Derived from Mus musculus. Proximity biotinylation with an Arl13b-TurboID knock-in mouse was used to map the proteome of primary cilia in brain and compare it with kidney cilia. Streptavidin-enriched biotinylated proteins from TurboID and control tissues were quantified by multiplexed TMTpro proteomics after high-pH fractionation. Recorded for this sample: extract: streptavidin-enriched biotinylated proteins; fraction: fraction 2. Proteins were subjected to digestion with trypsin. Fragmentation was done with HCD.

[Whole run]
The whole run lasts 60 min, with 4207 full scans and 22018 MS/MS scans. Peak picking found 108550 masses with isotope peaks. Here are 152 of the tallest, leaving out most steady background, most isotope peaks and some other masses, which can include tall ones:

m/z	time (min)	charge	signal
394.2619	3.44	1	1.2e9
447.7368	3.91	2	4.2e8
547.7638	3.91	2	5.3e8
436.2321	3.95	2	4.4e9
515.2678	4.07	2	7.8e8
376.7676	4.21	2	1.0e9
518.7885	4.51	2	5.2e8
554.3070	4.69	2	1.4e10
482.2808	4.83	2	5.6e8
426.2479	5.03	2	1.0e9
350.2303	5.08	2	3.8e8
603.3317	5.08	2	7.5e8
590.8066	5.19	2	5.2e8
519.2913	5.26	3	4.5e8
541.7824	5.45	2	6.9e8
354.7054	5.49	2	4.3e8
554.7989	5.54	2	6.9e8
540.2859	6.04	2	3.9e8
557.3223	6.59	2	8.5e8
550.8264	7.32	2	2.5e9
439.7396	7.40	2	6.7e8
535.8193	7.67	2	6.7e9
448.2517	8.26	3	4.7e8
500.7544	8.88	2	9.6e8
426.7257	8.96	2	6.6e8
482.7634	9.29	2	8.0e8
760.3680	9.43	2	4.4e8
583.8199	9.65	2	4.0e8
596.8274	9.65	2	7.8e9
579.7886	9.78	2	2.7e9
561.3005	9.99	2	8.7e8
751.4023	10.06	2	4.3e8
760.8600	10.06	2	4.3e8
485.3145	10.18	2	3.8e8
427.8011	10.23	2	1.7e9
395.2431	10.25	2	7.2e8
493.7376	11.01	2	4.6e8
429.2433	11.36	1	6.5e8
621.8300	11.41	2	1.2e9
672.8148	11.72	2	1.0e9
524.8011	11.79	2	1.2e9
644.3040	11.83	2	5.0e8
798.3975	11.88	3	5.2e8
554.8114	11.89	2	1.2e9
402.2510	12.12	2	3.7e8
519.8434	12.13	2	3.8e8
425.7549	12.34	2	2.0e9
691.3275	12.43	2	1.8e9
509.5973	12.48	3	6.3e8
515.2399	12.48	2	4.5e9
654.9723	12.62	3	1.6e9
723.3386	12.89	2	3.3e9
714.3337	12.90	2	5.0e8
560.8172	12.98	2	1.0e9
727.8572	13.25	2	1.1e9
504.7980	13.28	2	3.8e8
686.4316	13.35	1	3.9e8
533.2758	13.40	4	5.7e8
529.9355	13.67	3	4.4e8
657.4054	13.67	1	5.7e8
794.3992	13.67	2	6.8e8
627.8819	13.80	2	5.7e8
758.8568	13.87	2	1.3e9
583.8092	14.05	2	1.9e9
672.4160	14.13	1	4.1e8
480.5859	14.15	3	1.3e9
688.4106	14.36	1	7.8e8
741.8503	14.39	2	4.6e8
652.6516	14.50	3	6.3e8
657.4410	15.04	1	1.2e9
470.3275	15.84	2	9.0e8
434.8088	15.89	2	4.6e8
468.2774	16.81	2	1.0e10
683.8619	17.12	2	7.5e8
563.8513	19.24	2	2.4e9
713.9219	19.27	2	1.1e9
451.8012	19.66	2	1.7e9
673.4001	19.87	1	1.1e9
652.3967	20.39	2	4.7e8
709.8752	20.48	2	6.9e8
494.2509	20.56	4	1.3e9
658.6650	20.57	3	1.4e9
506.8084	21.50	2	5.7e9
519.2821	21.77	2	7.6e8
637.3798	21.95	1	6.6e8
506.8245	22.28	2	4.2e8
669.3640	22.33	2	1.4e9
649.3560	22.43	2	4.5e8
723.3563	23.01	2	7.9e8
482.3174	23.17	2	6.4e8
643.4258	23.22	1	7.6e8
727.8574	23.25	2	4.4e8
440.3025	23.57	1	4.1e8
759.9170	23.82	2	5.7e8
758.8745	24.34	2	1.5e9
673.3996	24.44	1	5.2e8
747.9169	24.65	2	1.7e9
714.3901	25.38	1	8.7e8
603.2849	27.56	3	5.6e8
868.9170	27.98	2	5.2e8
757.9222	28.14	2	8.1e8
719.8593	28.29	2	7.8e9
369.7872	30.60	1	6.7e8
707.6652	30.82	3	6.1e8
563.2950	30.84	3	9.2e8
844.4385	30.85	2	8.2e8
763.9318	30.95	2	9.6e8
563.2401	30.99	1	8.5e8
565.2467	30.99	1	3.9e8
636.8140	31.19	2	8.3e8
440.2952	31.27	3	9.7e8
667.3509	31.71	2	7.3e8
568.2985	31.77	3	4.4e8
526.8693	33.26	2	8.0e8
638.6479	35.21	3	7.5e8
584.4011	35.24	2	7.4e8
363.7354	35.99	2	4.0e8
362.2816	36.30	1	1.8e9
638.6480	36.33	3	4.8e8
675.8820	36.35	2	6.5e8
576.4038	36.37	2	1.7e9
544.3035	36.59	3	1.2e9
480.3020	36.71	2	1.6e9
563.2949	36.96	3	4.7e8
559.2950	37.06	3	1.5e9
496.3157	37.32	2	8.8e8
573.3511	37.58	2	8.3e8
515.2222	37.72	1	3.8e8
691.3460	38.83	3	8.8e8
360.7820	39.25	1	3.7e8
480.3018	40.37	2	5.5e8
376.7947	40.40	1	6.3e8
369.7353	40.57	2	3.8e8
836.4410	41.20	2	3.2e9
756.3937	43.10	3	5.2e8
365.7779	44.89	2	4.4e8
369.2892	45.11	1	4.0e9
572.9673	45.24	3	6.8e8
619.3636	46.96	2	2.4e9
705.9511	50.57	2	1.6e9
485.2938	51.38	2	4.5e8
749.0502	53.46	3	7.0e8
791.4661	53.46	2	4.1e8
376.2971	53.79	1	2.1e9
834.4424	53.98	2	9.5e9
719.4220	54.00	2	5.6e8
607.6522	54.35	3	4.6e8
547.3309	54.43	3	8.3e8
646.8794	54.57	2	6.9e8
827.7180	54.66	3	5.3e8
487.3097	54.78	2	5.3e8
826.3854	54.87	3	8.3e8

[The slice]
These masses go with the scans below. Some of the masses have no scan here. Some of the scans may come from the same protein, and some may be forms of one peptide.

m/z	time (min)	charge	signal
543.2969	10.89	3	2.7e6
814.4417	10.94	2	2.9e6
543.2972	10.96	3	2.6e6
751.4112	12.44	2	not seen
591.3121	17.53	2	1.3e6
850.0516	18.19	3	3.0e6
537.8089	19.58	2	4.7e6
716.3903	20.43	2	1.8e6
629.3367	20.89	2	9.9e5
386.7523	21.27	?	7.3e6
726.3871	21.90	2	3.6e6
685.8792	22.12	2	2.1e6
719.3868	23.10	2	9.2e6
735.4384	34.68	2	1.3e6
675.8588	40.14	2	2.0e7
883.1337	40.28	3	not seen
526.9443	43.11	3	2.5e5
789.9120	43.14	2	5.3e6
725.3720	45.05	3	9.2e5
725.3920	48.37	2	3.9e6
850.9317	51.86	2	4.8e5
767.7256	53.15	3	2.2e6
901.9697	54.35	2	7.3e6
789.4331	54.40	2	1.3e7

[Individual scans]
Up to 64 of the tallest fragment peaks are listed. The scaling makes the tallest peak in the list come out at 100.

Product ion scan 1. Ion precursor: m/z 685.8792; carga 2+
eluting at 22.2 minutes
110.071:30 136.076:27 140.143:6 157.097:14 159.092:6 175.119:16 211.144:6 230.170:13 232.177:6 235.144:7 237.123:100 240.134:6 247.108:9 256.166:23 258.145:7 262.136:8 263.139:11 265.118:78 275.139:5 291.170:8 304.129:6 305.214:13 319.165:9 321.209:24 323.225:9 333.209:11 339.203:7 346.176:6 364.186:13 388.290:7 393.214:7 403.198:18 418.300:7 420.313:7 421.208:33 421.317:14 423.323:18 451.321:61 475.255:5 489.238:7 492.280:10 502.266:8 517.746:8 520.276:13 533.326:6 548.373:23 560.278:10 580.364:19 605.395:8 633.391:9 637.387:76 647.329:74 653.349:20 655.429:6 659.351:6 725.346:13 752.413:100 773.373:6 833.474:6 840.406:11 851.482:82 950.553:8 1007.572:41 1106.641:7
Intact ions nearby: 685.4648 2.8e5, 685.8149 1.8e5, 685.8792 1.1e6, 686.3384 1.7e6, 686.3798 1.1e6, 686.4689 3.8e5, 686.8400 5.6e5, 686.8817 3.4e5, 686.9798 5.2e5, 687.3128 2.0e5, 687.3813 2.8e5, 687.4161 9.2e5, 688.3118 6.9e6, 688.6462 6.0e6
Peptide: TYVGVVDGEK(+304.21), high, 99%
Protein: Villin-1 (Vil1, Q62468)
Peak annotations: y1 at 451.321 | y2 at 580.364 | y3 at 637.387 | y4 at 752.413 | y5 at 851.482 | y6 at 950.553 | y7 at 1007.572 | y8 at 1106.641 | b2 at 265.118 | b3 at 364.186 | b4 at 421.208 | b5 at 520.276 | y5-H2O at 833.474 | b2-H2O at 247.108 | b3-H2O at 346.176 | b4-H2O at 403.198 | b5-H2O at 502.266 | a2 at 237.123 | a4 at 393.214 | a5 at 492.280 | internal-VG at 157.097 | internal-YV-CO at 235.144 | internal-VGV at 256.166 | internal-YV at 263.139 | Y immonium at 136.076 | tag ion at 305.214

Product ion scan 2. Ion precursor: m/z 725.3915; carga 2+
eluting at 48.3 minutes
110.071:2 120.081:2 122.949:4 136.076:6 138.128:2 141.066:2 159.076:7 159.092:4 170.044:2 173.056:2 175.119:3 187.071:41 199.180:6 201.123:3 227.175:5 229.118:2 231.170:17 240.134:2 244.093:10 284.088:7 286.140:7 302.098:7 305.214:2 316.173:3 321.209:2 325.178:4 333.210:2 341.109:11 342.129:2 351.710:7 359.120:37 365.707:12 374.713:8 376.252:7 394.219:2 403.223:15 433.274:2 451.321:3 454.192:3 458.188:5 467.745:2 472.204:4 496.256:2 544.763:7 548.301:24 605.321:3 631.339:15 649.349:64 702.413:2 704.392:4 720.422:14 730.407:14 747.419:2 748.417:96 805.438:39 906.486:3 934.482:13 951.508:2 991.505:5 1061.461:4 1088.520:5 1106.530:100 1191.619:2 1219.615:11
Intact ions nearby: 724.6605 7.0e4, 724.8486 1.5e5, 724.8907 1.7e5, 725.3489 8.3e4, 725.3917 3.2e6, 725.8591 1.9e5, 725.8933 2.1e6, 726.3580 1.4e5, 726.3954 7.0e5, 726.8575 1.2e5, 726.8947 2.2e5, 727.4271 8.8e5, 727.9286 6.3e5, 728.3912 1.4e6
Peptide: (+304.21)-AGDTVGEGDLLV, high, 99%
Protein: Propionyl-CoA carboxylase alpha chain, mitochondrial (Pcca, Q91ZA3)
Peak annotations: y2 at 231.170 | b1 at 376.252 | b2 at 433.274 | b3 at 548.301 | b4 at 649.349 | b5 at 748.417 | b6 at 805.438 | b7 at 934.482 | b8 at 991.505 | b9 at 1106.530 | b10 at 1219.615 | b4-H2O at 631.339 | b5-H2O at 730.407 | b9-H2O at 1088.520 | a5 at 720.422 | a7 at 906.486 | a10 at 1191.619 | internal-GE-CO at 159.076 | internal-GD at 173.056 | internal-GE at 187.071 | internal-LL-CO at 199.180 | internal-TV at 201.123 | internal-LL at 227.175 | internal-DL at 229.118 | internal-GEG at 244.093 | internal-EGD-H2O at 284.088 | internal-VGE at 286.140 | internal-EGD at 302.098 | internal-GEGD at 359.120 | tag ion at 305.214

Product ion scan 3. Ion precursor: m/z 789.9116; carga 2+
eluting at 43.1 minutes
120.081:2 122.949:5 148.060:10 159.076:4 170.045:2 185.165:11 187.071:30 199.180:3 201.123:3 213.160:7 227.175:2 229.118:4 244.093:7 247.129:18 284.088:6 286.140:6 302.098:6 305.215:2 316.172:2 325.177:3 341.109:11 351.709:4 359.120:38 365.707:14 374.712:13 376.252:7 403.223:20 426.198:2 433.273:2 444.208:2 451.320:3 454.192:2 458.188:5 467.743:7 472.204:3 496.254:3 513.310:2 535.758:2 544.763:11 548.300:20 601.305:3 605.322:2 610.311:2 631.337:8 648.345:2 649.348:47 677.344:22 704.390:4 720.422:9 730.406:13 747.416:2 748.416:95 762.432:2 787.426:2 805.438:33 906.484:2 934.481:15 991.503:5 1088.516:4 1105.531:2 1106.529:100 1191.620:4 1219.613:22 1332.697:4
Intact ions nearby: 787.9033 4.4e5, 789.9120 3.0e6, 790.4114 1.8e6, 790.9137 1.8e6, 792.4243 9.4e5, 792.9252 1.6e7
Against scan 2, the neutral mass is about 129.04 Da heavier. The peaks in common include scan 2's b3, b4, b5, b6, b7, b8, b9 and b10.
Peptide: (+304.21)-AGDTVGEGDLLVE, high, 99%
Protein: Propionyl-CoA carboxylase alpha chain, mitochondrial (Pcca, Q91ZA3)
Peak annotations: y1 at 148.060 | y2 at 247.129 | b1 at 376.252 | b2 at 433.273 | b3 at 548.300 | b4 at 649.348 | b5 at 748.416 | b6 at 805.438 | b7 at 934.481 | b8 at 991.503 | b9 at 1106.529 | b10 at 1219.613 | b11 at 1332.697 | y2-H2O at 229.118 | b4-H2O at 631.337 | b5-H2O at 730.406 | b6-H2O at 787.426 | b9-H2O at 1088.516 | a5 at 720.422 | a7 at 906.484 | a10 at 1191.620 | internal-GE-CO at 159.076 | internal-LV-CO at 185.165 | internal-GE at 187.071 | internal-LL-CO at 199.180 | internal-TV at 201.123 | internal-LV at 213.160 | internal-LL at 227.175 | internal-GEG at 244.093 | internal-EGD-H2O at 284.088 | internal-VGE at 286.140 | internal-EGD at 302.098 | internal-GEGD at 359.120 | tag ion at 305.215

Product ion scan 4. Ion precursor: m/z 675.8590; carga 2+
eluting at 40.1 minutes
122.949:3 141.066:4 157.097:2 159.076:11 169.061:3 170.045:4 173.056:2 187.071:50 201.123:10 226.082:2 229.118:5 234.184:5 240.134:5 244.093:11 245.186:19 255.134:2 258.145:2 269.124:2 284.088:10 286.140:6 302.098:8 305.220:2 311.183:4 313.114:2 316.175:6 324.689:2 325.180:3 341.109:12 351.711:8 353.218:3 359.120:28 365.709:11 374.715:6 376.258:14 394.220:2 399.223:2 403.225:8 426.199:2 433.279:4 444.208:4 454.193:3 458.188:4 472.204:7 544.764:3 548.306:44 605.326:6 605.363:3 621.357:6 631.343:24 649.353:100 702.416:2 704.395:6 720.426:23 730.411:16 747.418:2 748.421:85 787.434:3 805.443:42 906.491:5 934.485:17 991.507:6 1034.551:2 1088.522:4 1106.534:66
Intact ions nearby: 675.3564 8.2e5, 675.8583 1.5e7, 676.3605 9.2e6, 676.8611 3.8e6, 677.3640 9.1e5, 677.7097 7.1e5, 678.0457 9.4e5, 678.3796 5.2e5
Against scan 2, the neutral mass is about 99.06 Da lighter. The peaks in common include that scan's b2, b3, b4, b5, b6, b7, b8 and b9.
Peptide: (+304.21)-AGDTVGEGDLL, high, 99%
Protein: Propionyl-CoA carboxylase alpha chain, mitochondrial (Pcca, Q91ZA3)
Peak annotations: y2 at 245.186 | b1 at 376.258 | b2 at 433.279 | b3 at 548.306 | b4 at 649.353 | b5 at 748.421 | b6 at 805.443 | b7 at 934.485 | b8 at 991.507 | b9 at 1106.534 | y4-H2O at 399.223 | b4-H2O at 631.343 | b5-H2O at 730.411 | b6-H2O at 787.434 | b9-H2O at 1088.522 | a4 at 621.357 | a5 at 720.426 | a7 at 906.491 | internal-VG at 157.097 | internal-GE-CO at 159.076 | internal-GE-H2O at 169.061 | internal-GD at 173.056 | internal-GE at 187.071 | internal-TV at 201.123 | internal-GEG-H2O at 226.082 | internal-DL at 229.118 | internal-TVG-H2O at 240.134 | internal-GEG at 244.093 | internal-TVG at 258.145 | internal-EGD-H2O at 284.088 | internal-VGE at 286.140 | internal-EGD at 302.098 | internal-GEGD at 359.120

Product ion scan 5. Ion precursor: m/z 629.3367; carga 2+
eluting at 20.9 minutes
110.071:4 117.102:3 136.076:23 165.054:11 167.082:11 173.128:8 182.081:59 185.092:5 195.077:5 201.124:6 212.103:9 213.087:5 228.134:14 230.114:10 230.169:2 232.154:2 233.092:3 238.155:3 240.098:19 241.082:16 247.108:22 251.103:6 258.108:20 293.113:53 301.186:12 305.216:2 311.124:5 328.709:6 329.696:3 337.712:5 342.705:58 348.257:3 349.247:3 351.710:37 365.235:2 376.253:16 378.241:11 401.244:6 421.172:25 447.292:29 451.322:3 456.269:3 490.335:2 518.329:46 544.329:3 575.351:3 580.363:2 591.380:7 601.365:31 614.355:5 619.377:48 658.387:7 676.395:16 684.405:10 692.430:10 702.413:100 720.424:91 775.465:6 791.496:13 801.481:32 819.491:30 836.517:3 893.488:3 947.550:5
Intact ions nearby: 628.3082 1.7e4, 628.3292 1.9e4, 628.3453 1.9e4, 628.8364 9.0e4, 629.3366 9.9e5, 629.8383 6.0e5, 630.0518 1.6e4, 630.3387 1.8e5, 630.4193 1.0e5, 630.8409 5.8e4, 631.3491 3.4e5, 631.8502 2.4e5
Peptide: (+304.21)-AAATTVQEY, high, 99%
Protein: Villin-1 (Vil1, Q62468)
Peak annotations: y1 at 182.081 | y2 at 311.124 | b1 at 376.253 | b2 at 447.292 | b3 at 518.329 | b4 at 619.377 | b5 at 720.424 | b6 at 819.491 | b7 at 947.550 | y2-H2O at 293.113 | y3-H2O at 421.172 | b4-H2O at 601.365 | b5-H2O at 702.413 | b6-H2O at 801.481 | a1 at 348.257 | a3 at 490.335 | a4 at 591.380 | a5 at 692.430 | a6 at 791.496 | internal-TV-CO at 173.128 | internal-TV at 201.124 | internal-VQ at 228.134 | internal-QE-CO at 230.114 | internal-QE-H2O at 240.098 | internal-QE at 258.108 | Y immonium at 136.076 | tag ion at 305.216

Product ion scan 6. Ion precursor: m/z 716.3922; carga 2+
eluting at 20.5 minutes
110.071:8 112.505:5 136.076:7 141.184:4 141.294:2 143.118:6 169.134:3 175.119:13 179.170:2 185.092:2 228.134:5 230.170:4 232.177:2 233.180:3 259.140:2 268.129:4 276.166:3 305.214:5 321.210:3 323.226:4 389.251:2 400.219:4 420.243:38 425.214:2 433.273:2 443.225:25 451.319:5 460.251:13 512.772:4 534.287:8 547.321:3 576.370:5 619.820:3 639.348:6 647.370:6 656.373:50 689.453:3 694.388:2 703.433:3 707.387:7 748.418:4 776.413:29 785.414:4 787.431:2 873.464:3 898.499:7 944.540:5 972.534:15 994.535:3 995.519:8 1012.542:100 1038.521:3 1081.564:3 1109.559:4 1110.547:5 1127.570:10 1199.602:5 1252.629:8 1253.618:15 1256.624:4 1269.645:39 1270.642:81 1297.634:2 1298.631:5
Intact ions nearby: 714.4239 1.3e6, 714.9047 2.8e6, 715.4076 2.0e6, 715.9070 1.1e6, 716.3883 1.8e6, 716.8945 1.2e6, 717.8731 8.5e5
Peptide: (+304.21)-N(+0.98)NLEPVPSTR, high, 99%
Protein: Villin-1 (Vil1, Q62468)
Peak annotations: y1 at 175.119 | y2 at 276.166 | y4 at 460.251 | y6 at 656.373 | y7 at 785.414 | y8 at 898.499 | y9 at 1012.542 | b1 at 420.243 | b2 at 534.287 | b3 at 647.370 | b4 at 776.413 | b5 at 873.464 | b6 at 972.534 | y2-NH3 at 259.140 | y4-NH3 at 443.225 | y6-NH3 at 639.348 | y9-H2O at 994.535 | y9-NH3 at 995.519 | a4 at 748.418 | a6 at 944.540 | precursor-H2O(2+) at 707.387 | internal-PS at 185.092 | internal-NL at 228.134 | tag ion at 305.214

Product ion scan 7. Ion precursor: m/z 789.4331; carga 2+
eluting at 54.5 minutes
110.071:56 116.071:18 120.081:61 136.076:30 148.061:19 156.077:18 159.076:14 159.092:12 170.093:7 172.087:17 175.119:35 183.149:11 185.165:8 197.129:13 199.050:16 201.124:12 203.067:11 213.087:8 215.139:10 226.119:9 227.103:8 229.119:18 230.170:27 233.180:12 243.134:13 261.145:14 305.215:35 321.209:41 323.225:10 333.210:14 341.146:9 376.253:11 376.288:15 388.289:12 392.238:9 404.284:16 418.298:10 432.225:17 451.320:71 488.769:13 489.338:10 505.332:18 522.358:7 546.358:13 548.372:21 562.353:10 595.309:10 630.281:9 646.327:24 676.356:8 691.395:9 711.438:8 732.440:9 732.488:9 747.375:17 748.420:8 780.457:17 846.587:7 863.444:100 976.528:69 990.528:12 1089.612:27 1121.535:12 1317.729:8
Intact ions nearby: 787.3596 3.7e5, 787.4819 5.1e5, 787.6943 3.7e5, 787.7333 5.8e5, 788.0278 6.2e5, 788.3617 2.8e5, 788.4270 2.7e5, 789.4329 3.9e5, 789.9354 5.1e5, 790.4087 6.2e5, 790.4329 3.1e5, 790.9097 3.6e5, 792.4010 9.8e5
Peptide: (+304.21)-TVGEGDLLVELE, high, 98%
Protein: Propionyl-CoA carboxylase alpha chain, mitochondrial (Pcca, Q91ZA3)
Peak annotations: y1 at 148.061 | y2 at 261.145 | b2 at 505.332 | b3 at 562.353 | b4 at 691.395 | b5 at 748.420 | b6 at 863.444 | b7 at 976.528 | b8 at 1089.612 | b10 at 1317.729 | y2-H2O at 243.134 | tag ion at 305.215

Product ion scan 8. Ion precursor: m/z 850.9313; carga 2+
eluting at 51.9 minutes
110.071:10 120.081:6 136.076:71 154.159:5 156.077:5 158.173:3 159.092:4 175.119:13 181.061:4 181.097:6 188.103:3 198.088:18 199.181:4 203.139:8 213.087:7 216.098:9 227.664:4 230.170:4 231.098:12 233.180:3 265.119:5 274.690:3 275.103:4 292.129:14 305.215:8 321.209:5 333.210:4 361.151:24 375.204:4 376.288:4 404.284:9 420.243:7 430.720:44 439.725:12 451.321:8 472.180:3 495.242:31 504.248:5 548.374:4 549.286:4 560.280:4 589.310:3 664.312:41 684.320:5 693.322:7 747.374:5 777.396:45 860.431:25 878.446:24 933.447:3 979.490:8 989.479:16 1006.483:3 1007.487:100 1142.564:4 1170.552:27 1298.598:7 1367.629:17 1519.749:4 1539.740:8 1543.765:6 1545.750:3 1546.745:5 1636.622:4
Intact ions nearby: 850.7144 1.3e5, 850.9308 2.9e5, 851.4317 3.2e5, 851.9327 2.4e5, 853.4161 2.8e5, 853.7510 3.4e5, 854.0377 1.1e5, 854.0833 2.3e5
Peptide: (+304.21)-DEDITEYQSILA, high, 99%
Protein: Glutathione S-transferase kappa 1 (Gstk1, Q9DCM2)
Peak annotations: y2 at 203.139 | b1 at 420.243 | b2 at 549.286 | b3 at 664.312 | b4 at 777.396 | b5 at 878.446 | b6 at 1007.487 | b7 at 1170.552 | b8 at 1298.598 | b5-H2O at 860.431 | b6-H2O at 989.479 | b9-H2O at 1367.629 | a6 at 979.490 | internal-QS-CO at 188.103 | internal-QS-H2O at 198.088 | internal-TE-H2O at 213.087 | internal-QS at 216.098 | internal-TE at 231.098 | internal-YQ at 292.129 | Y immonium at 136.076 | tag ion at 305.215

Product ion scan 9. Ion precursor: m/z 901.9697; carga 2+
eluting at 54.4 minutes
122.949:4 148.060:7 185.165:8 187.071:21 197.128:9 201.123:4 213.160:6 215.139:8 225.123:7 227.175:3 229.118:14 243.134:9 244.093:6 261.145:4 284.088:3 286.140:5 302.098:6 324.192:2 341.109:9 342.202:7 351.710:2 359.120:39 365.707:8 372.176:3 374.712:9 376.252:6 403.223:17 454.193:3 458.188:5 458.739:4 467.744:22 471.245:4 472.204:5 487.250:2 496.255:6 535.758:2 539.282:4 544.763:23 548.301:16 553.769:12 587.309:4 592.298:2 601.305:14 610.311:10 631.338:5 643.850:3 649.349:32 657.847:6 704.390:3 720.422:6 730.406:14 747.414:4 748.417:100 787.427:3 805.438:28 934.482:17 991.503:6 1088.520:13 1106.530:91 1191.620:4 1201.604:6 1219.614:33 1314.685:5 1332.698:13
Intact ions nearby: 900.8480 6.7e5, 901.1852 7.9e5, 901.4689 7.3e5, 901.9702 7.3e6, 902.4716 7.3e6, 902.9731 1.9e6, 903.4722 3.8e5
Peptide: no peptide assigned

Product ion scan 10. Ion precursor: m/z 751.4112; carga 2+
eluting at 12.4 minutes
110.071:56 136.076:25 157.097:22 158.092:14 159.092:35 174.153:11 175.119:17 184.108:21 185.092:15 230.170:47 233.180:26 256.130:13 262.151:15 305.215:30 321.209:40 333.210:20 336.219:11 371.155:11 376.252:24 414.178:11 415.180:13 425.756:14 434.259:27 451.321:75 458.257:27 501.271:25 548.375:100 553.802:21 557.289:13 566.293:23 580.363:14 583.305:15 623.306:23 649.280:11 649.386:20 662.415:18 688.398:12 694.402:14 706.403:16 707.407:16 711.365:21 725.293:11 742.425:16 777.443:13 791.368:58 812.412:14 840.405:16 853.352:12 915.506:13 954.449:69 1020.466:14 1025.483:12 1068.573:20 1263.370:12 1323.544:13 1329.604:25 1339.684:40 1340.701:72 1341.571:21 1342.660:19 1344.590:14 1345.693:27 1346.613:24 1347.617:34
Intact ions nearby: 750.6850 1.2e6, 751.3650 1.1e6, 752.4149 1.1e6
Peptide: (+304.21)-EYNENPK(+304.21), fairly high, 90%
Protein: X-linked retinitis pigmentosa GTPase regulator (Rpgr, Q9R0X5)
Peak annotations: y1 at 451.321 | y2 at 548.375 | y3 at 662.415 | y6 at 1068.573 | b1 at 434.259 | b3 at 711.365 | b4 at 840.405 | b5 at 954.449 | a4 at 812.412 | Y immonium at 136.076 | tag ion at 305.215

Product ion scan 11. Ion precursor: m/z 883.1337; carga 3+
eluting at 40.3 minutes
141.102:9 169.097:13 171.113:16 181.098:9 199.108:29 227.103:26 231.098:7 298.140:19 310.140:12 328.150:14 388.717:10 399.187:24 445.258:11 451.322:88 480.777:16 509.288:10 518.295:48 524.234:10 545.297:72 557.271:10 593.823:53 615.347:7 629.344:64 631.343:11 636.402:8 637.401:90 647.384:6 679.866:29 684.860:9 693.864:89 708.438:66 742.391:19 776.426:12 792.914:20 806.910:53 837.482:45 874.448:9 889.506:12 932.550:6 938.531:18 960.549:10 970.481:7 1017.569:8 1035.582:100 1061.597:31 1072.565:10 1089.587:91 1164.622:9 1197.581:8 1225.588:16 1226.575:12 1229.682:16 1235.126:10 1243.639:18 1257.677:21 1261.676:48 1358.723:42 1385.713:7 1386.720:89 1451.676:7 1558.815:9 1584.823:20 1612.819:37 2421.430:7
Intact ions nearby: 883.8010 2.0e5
Peptide: (+304.21)-RGEELAEPAEPEPTEAWK(+304.21), medium, 75%
Peak annotations: y1 at 451.322 | y2 at 637.401 | y3 at 708.438 | y4 at 837.482 | y5 at 938.531 | y6 at 1035.582 | y6(2+) at 518.295 | y7 at 1164.622 | y8 at 1261.676 | y8(2+) at 631.343 | y11 at 1558.815 | b3 at 647.384 | b4 at 776.426 | b4(2+) at 388.717 | b5 at 889.506 | b5(2+) at 445.258 | b6 at 960.549 | b6(2+) at 480.777 | b7 at 1089.587 | b7(2+) at 545.297 | b8(2+) at 593.823 | b9 at 1257.677 | b9(2+) at 629.344 | b10 at 1386.720 | b10(2+) at 693.864 | b11(2+) at 742.391 | b12 at 1612.819 | b12(2+) at 806.910 | b15(2+) at 970.481 | y6-H2O at 1017.569 | y6-H2O(2+) at 509.288 | b7-NH3 at 1072.565 | b10-H2O(2+) at 684.860 | a6 at 932.550 | a7 at 1061.597 | a9 at 1229.682 | a10 at 1358.723 | a12 at 1584.823 | internal-PA-CO at 141.102 | internal-PA at 169.097 | internal-PT-CO at 171.113 | internal-PT-H2O at 181.098 | internal-PT at 199.108 | internal-EP at 227.103 | internal-TE at 231.098 | internal-AEP at 298.140 | internal-EPT-H2O at 310.140 | internal-EPT at 328.150 | internal-PTEA at 399.187 | internal-PAEPE at 524.234

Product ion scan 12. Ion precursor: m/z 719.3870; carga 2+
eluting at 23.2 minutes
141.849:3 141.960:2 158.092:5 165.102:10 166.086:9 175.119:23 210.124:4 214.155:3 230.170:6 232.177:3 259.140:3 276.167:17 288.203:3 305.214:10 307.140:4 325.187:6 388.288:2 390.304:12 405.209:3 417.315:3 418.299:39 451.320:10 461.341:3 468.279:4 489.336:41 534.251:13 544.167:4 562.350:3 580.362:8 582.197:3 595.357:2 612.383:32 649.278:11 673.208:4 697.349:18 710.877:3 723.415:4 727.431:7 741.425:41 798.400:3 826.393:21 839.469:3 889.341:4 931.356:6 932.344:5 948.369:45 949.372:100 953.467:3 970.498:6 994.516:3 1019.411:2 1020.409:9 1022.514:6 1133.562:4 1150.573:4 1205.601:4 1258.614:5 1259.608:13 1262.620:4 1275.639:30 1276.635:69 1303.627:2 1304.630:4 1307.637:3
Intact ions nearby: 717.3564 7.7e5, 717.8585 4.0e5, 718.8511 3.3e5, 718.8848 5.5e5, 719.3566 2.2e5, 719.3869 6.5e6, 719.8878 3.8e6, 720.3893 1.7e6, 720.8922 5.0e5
Peptide: (+304.21)-YNDEPVQIR, high, 99%
Protein: Villin-1 (Vil1, Q62468)
Peak annotations: y1 at 175.119 | y2 at 288.203 | y5 at 612.383 | y6 at 741.425 | y8 at 970.498 | b1 at 468.279 | b3 at 697.349 | b4 at 826.393 | b6 at 1022.514 | b7 at 1150.573 | y1-NH3 at 158.092 | y5-NH3 at 595.357 | y6-H2O at 723.415 | y8-NH3 at 953.467 | a4 at 798.400 | a6 at 994.516 | precursor-NH3(2+) at 710.877 | internal-PVQ at 325.187 | tag ion at 305.214

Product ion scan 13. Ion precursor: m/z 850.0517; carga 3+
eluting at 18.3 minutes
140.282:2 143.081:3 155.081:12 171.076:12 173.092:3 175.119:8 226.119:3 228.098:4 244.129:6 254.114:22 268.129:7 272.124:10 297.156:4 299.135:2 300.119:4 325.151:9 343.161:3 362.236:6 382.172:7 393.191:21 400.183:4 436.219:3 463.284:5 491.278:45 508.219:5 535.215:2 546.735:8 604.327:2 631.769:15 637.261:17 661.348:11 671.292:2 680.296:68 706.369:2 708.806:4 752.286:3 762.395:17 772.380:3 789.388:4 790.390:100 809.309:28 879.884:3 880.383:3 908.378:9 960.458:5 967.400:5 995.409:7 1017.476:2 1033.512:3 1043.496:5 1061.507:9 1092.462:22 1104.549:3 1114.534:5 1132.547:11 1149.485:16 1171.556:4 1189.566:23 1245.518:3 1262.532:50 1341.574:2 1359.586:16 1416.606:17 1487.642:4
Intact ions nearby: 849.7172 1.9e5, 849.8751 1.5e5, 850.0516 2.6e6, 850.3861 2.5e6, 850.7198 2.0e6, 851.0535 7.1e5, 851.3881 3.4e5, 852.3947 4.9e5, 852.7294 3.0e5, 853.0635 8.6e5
Peptide: (+304.21)-GEP(+15.99)GEP(+15.99)GTAGPP(+15.99)GPSVGDEDSMR, medium, 75%
Protein: Collagen alpha-2(IV) chain (Col4a2, P08122), if the peptide is right
Peak annotations: y1 at 175.119 | y3 at 393.191 | y4 at 508.219 | y5 at 637.261 | y6 at 752.286 | y7 at 809.309 | y8 at 908.378 | y9 at 995.409 | y10 at 1092.462 | y10(2+) at 546.735 | y11 at 1149.485 | y12 at 1262.532 | y12(2+) at 631.769 | y13 at 1359.586 | y13(2+) at 680.296 | y14 at 1416.606 | y14(2+) at 708.806 | y15 at 1487.642 | y18(2+) at 879.884 | b1 at 362.236 | b2 at 491.278 | b3 at 604.327 | b4 at 661.348 | b5 at 790.390 | b7 at 960.458 | b8 at 1061.507 | b9 at 1132.547 | b10 at 1189.566 | y13-H2O at 1341.574 | y13-H2O(2+) at 671.292 | b5-H2O at 772.380 | b8-H2O at 1043.496 | b9-H2O at 1114.534 | b10-H2O at 1171.556 | a2 at 463.284 | a5 at 762.395 | a8 at 1033.512 | a9 at 1104.549 | internal-P(+15.99)G-CO at 143.081 | internal-GP at 155.081 | internal-P(+15.99)G at 171.076 | internal-TA at 173.092 | internal-AGP at 226.119 | internal-SVG at 244.129 | internal-P(+15.99)GT-H2O at 254.114 | internal-GPP(+15.99) at 268.129 | internal-P(+15.99)GT at 272.124 | internal-EP(+15.99)G at 300.119 | internal-GPP(+15.99)G at 325.151 | internal-P(+15.99)GTA at 343.161 | internal-P(+15.99)GTAG at 400.183 | y18(2+) iso1 at 880.383

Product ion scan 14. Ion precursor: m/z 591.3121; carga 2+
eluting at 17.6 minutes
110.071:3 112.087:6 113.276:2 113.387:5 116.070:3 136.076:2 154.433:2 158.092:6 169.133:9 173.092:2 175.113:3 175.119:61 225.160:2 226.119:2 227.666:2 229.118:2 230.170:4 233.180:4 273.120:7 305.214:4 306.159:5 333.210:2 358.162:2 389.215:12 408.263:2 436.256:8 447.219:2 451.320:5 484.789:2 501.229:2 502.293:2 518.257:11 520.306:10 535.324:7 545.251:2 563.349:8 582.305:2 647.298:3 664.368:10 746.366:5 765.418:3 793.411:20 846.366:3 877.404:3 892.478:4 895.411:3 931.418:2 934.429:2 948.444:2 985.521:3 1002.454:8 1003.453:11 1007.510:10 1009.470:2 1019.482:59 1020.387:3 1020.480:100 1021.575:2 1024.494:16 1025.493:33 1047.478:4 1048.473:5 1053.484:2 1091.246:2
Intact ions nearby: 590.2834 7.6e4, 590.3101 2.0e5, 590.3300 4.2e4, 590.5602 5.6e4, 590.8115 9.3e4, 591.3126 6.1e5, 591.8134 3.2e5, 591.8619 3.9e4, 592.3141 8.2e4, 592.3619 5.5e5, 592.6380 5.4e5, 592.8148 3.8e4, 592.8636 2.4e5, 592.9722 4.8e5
Peptide: (+304.21)-MVEEVDR, high, 99%
Protein: Paladin (Pald1, P70261)
Peak annotations: y1 at 175.119 | y3 at 389.215 | y4 at 518.257 | y5 at 647.298 | y6 at 746.366 | b1 at 436.256 | b2 at 535.324 | b3 at 664.368 | b4 at 793.411 | b5 at 892.478 | b6 at 1007.510 | y1-NH3 at 158.092 | y2-NH3 at 273.120 | y4-NH3 at 501.229 | a1 at 408.263 | a4 at 765.418 | precursor-H2O(2+) at 582.305 | internal-VEE at 358.162 | R-NH3 immonium at 112.087 | tag ion at 305.214

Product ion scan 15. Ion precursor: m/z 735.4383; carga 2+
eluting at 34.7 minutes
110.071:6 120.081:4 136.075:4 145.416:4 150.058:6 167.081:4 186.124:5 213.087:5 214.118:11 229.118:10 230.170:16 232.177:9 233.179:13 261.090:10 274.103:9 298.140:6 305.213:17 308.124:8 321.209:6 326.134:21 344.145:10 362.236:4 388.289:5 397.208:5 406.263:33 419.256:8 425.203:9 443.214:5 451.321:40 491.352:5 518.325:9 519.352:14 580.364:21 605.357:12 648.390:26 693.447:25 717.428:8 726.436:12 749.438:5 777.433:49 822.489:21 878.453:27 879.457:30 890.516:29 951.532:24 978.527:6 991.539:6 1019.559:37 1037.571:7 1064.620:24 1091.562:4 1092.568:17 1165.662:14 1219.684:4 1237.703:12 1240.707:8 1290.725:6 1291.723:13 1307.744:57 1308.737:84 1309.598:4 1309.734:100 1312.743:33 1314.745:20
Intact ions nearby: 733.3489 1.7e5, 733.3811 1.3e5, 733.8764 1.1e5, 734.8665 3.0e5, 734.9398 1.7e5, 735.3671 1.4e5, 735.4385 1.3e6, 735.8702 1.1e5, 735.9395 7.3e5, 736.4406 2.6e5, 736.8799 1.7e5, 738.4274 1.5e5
Peptide: (+304.21)-TIEELEK(+304.21), high, 99%
Protein: Glycerol-3-phosphate dehydrogenase 1-like protein (Gpd1l, Q3ULJ0) (or a close relative)
Peak annotations: y1 at 451.321 | y2 at 580.364 | y3 at 693.447 | y4 at 822.489 | y5 at 951.532 | y6 at 1064.620 | b1 at 406.263 | b2 at 519.352 | b3 at 648.390 | b4 at 777.433 | b5 at 890.516 | b6 at 1019.559 | a2 at 491.352 | a4 at 749.438 | precursor-H2O(2+) at 726.436 | tag ion at 305.213

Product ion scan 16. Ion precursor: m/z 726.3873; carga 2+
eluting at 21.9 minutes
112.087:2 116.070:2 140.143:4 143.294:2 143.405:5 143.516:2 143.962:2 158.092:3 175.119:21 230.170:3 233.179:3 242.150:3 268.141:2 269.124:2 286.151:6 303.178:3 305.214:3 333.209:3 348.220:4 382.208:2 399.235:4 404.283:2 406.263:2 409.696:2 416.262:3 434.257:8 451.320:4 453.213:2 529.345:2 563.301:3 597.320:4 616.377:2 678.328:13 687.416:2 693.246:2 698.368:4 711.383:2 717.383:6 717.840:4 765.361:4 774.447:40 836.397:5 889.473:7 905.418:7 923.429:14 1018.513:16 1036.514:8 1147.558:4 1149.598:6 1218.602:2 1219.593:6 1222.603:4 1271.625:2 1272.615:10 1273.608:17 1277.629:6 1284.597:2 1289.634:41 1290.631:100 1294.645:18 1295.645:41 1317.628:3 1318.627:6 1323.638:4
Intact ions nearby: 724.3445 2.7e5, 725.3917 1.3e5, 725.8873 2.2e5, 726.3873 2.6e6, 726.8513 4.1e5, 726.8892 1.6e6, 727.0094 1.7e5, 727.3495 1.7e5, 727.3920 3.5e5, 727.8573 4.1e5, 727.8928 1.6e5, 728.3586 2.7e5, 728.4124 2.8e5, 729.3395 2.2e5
Peptide: (+304.21)-EEDSASLLQR, high, 99%
Protein: X-linked retinitis pigmentosa GTPase regulator (Rpgr, Q9R0X5)
Peak annotations: y1 at 175.119 | y2 at 303.178 | y3 at 416.262 | y4 at 529.345 | y5 at 616.377 | y6 at 687.416 | y7 at 774.447 | y8 at 889.473 | y9 at 1018.513 | b1 at 434.257 | b2 at 563.301 | b3 at 678.328 | b4 at 765.361 | b5 at 836.397 | b6 at 923.429 | b7 at 1036.514 | b8 at 1149.598 | y1-NH3 at 158.092 | y2-NH3 at 286.151 | y3-NH3 at 399.235 | b6-H2O at 905.418 | a1 at 406.263 | precursor-H2O(2+) at 717.383 | R-NH3 immonium at 112.087 | tag ion at 305.214

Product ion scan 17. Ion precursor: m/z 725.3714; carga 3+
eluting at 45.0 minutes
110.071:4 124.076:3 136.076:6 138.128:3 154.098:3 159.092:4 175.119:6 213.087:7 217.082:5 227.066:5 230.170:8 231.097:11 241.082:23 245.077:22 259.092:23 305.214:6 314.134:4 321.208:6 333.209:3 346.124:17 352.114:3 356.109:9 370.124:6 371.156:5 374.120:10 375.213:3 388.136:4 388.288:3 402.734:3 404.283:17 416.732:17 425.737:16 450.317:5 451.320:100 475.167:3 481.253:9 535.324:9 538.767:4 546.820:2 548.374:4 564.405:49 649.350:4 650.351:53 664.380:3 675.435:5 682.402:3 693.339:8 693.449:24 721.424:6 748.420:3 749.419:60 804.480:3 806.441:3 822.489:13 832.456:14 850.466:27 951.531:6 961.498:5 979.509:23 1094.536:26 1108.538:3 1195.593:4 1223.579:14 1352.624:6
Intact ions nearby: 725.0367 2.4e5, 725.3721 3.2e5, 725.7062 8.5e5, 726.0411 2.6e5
Peptide: (+304.21)-VMDVTEDEEEEIK(+304.21), high, 99%
Protein: Misshapen-like kinase 1 (Mink1, Q9JM52)
Peak annotations: y1 at 451.320 | y2 at 564.405 | y3 at 693.449 | y4 at 822.489 | y5 at 951.531 | y7 at 1195.593 | b1 at 404.283 | b2 at 535.324 | b3 at 650.351 | b4 at 749.419 | b5 at 850.466 | b6 at 979.509 | b7 at 1094.536 | b8 at 1223.579 | b9 at 1352.624 | y3-H2O at 675.435 | y4-H2O at 804.480 | b5-H2O at 832.456 | b6-H2O at 961.498 | a4 at 721.424 | internal-TE-H2O at 213.087 | internal-ED-CO at 217.082 | internal-ED-H2O at 227.066 | internal-TE at 231.097 | internal-EE-H2O at 241.082 | internal-ED at 245.077 | internal-EE at 259.092 | internal-TED at 346.124 | internal-EDE-H2O at 356.109 | internal-EEE-H2O at 370.124 | internal-EDE at 374.120 | internal-EEE at 388.136 | internal-TEDE at 475.167 | tag ion at 305.214

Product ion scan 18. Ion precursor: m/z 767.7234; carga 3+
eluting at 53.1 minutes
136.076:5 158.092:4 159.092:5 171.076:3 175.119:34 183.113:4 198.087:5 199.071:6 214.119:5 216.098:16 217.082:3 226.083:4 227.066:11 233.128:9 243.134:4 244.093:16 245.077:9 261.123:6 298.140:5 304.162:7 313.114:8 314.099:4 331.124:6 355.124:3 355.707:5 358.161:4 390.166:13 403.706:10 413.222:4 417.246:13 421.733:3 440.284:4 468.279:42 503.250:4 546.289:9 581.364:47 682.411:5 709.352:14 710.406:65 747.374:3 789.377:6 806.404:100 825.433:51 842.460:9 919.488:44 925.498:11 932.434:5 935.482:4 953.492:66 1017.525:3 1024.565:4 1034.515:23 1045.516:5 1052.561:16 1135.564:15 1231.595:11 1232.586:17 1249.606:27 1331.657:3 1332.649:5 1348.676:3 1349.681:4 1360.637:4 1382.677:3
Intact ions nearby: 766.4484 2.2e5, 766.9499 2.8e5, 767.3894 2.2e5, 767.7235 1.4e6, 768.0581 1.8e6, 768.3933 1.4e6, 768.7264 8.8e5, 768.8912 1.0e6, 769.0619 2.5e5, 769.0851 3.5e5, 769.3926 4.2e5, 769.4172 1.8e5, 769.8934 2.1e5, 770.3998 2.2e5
Peptide: (+304.21)-YLEDQVNTDLPYEIER, high, 99%
Protein: Phosphoenolpyruvate carboxykinase, cytosolic [GTP] (Pck1, Q9Z2V4)
Peak annotations: y1 at 175.119 | y2 at 304.162 | y3 at 417.246 | y4 at 546.289 | y5 at 709.352 | y6 at 806.404 | y6(2+) at 403.706 | y7 at 919.488 | y8 at 1034.515 | y9 at 1135.564 | y10 at 1249.606 | y11 at 1348.676 | b1 at 468.279 | b2 at 581.364 | b3 at 710.406 | b4 at 825.433 | b5 at 953.492 | b6 at 1052.561 | b9 at 1382.677 | y1-NH3 at 158.092 | y6-NH3 at 789.377 | y10-H2O at 1231.595 | y10-NH3 at 1232.586 | y11-NH3 at 1331.657 | b5-H2O at 935.482 | a1 at 440.284 | a3 at 682.411 | a5 at 925.498 | a6 at 1024.565 | internal-NT-H2O at 198.087 | internal-TD-H2O at 199.071 | internal-VN at 214.119 | internal-NT at 216.098 | internal-TD at 217.082 | internal-ED-H2O at 227.066 | internal-PY-CO at 233.128 | internal-LE at 243.134 | internal-DQ at 244.093 | internal-ED at 245.077 | internal-PY at 261.123 | internal-NTD-H2O at 313.114 | internal-NTD at 331.124 | internal-LED at 358.161 | internal-PYE at 390.166 | internal-LPYE at 503.250 | Y immonium at 136.076 | y11 iso1 at 1349.681

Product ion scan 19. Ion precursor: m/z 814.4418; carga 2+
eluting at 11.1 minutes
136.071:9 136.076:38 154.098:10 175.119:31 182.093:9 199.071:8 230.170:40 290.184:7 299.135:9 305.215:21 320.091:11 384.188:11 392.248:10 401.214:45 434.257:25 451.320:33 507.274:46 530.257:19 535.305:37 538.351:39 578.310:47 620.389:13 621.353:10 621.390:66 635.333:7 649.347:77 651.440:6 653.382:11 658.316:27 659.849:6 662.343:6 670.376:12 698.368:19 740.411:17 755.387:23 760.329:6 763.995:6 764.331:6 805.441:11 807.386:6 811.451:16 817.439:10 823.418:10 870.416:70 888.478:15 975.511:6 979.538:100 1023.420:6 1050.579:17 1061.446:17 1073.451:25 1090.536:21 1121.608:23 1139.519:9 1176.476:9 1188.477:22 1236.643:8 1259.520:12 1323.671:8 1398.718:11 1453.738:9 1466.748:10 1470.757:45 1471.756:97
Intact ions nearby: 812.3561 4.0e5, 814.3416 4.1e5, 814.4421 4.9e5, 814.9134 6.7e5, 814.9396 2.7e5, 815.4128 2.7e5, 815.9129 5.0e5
Peptide: (+304.21)-SDAAPAASDSK(+304.21), high, 99%
Protein: Brain acid soluble protein 1 (Basp1, Q91XV3)
Peak annotations: y1 at 451.320 | y2 at 538.351 | y3 at 653.382 | y4 at 740.411 | y5 at 811.451 | y7 at 979.538 | y8 at 1050.579 | y9 at 1121.608 | y10 at 1236.643 | b1 at 392.248 | b2 at 507.274 | b3 at 578.310 | b4 at 649.347 | b6 at 817.439 | b7 at 888.478 | b8 at 975.511 | b9 at 1090.536 | a4 at 621.353 | precursor-H2O(2+) at 805.441 | tag ion at 305.215

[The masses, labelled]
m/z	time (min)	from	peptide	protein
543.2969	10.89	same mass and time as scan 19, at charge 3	(+304.21)-SDAAPAASDSK(+304.21)	Basp1
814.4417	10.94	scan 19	(+304.21)-SDAAPAASDSK(+304.21)	Basp1
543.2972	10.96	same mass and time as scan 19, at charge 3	(+304.21)-SDAAPAASDSK(+304.21)	Basp1
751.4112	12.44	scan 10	(+304.21)-EYNENPK(+304.21)	Rpgr
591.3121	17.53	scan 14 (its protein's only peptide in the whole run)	(+304.21)-MVEEVDR	Pald1 (rests on one peptide)
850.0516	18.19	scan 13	(+304.21)-GEP(+15.99)GEP(+15.99)GTAGPP(+15.99)GPSVGDEDSMR (uncertain)	Col4a2, if the peptide is right
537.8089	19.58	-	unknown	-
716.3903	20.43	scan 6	(+304.21)-N(+0.98)NLEPVPSTR	Vil1
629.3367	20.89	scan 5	(+304.21)-AAATTVQEY	Vil1
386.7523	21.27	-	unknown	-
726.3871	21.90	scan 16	(+304.21)-EEDSASLLQR	Rpgr
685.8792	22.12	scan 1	TYVGVVDGEK(+304.21)	Vil1
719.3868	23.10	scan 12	(+304.21)-YNDEPVQIR	Vil1
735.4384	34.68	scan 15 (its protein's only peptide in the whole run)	(+304.21)-TIEELEK(+304.21)	Gpd1l (or a close relative) (rests on one peptide)
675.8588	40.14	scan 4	(+304.21)-AGDTVGEGDLL	Pcca
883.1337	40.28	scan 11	(+304.21)-RGEELAEPAEPEPTEAWK(+304.21) (uncertain)	-
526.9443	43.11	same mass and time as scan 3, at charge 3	(+304.21)-AGDTVGEGDLLVE	Pcca
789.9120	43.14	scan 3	(+304.21)-AGDTVGEGDLLVE	Pcca
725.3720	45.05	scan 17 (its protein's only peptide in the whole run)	(+304.21)-VMDVTEDEEEEIK(+304.21)	Mink1 (rests on one peptide)
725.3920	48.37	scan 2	(+304.21)-AGDTVGEGDLLV	Pcca
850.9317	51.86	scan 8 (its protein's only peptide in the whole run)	(+304.21)-DEDITEYQSILA	Gstk1 (rests on one peptide)
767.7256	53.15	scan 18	(+304.21)-YLEDQVNTDLPYEIER	Pck1
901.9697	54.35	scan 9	unknown	-
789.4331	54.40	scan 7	(+304.21)-TVGEGDLLVELE	Pcca

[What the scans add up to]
- Scans 1, 5, 6 and 12: 4 peptides of Villin-1 (Vil1, Q62468). These scans cover residues 206-215, 470-478, 507-516 and 673-681 of its 827 residues.
- Scans 2, 3, 4 and 7: 4 peptides of Propionyl-CoA carboxylase alpha chain, mitochondrial (Pcca, Q91ZA3). These scans cover residues 710-724 of its 724 residues.
- Scans 10 and 16: 2 peptides of X-linked retinitis pigmentosa GTPase regulator (Rpgr, Q9R0X5). These scans cover residues 884-893 and 897-903 of its 1001 residues.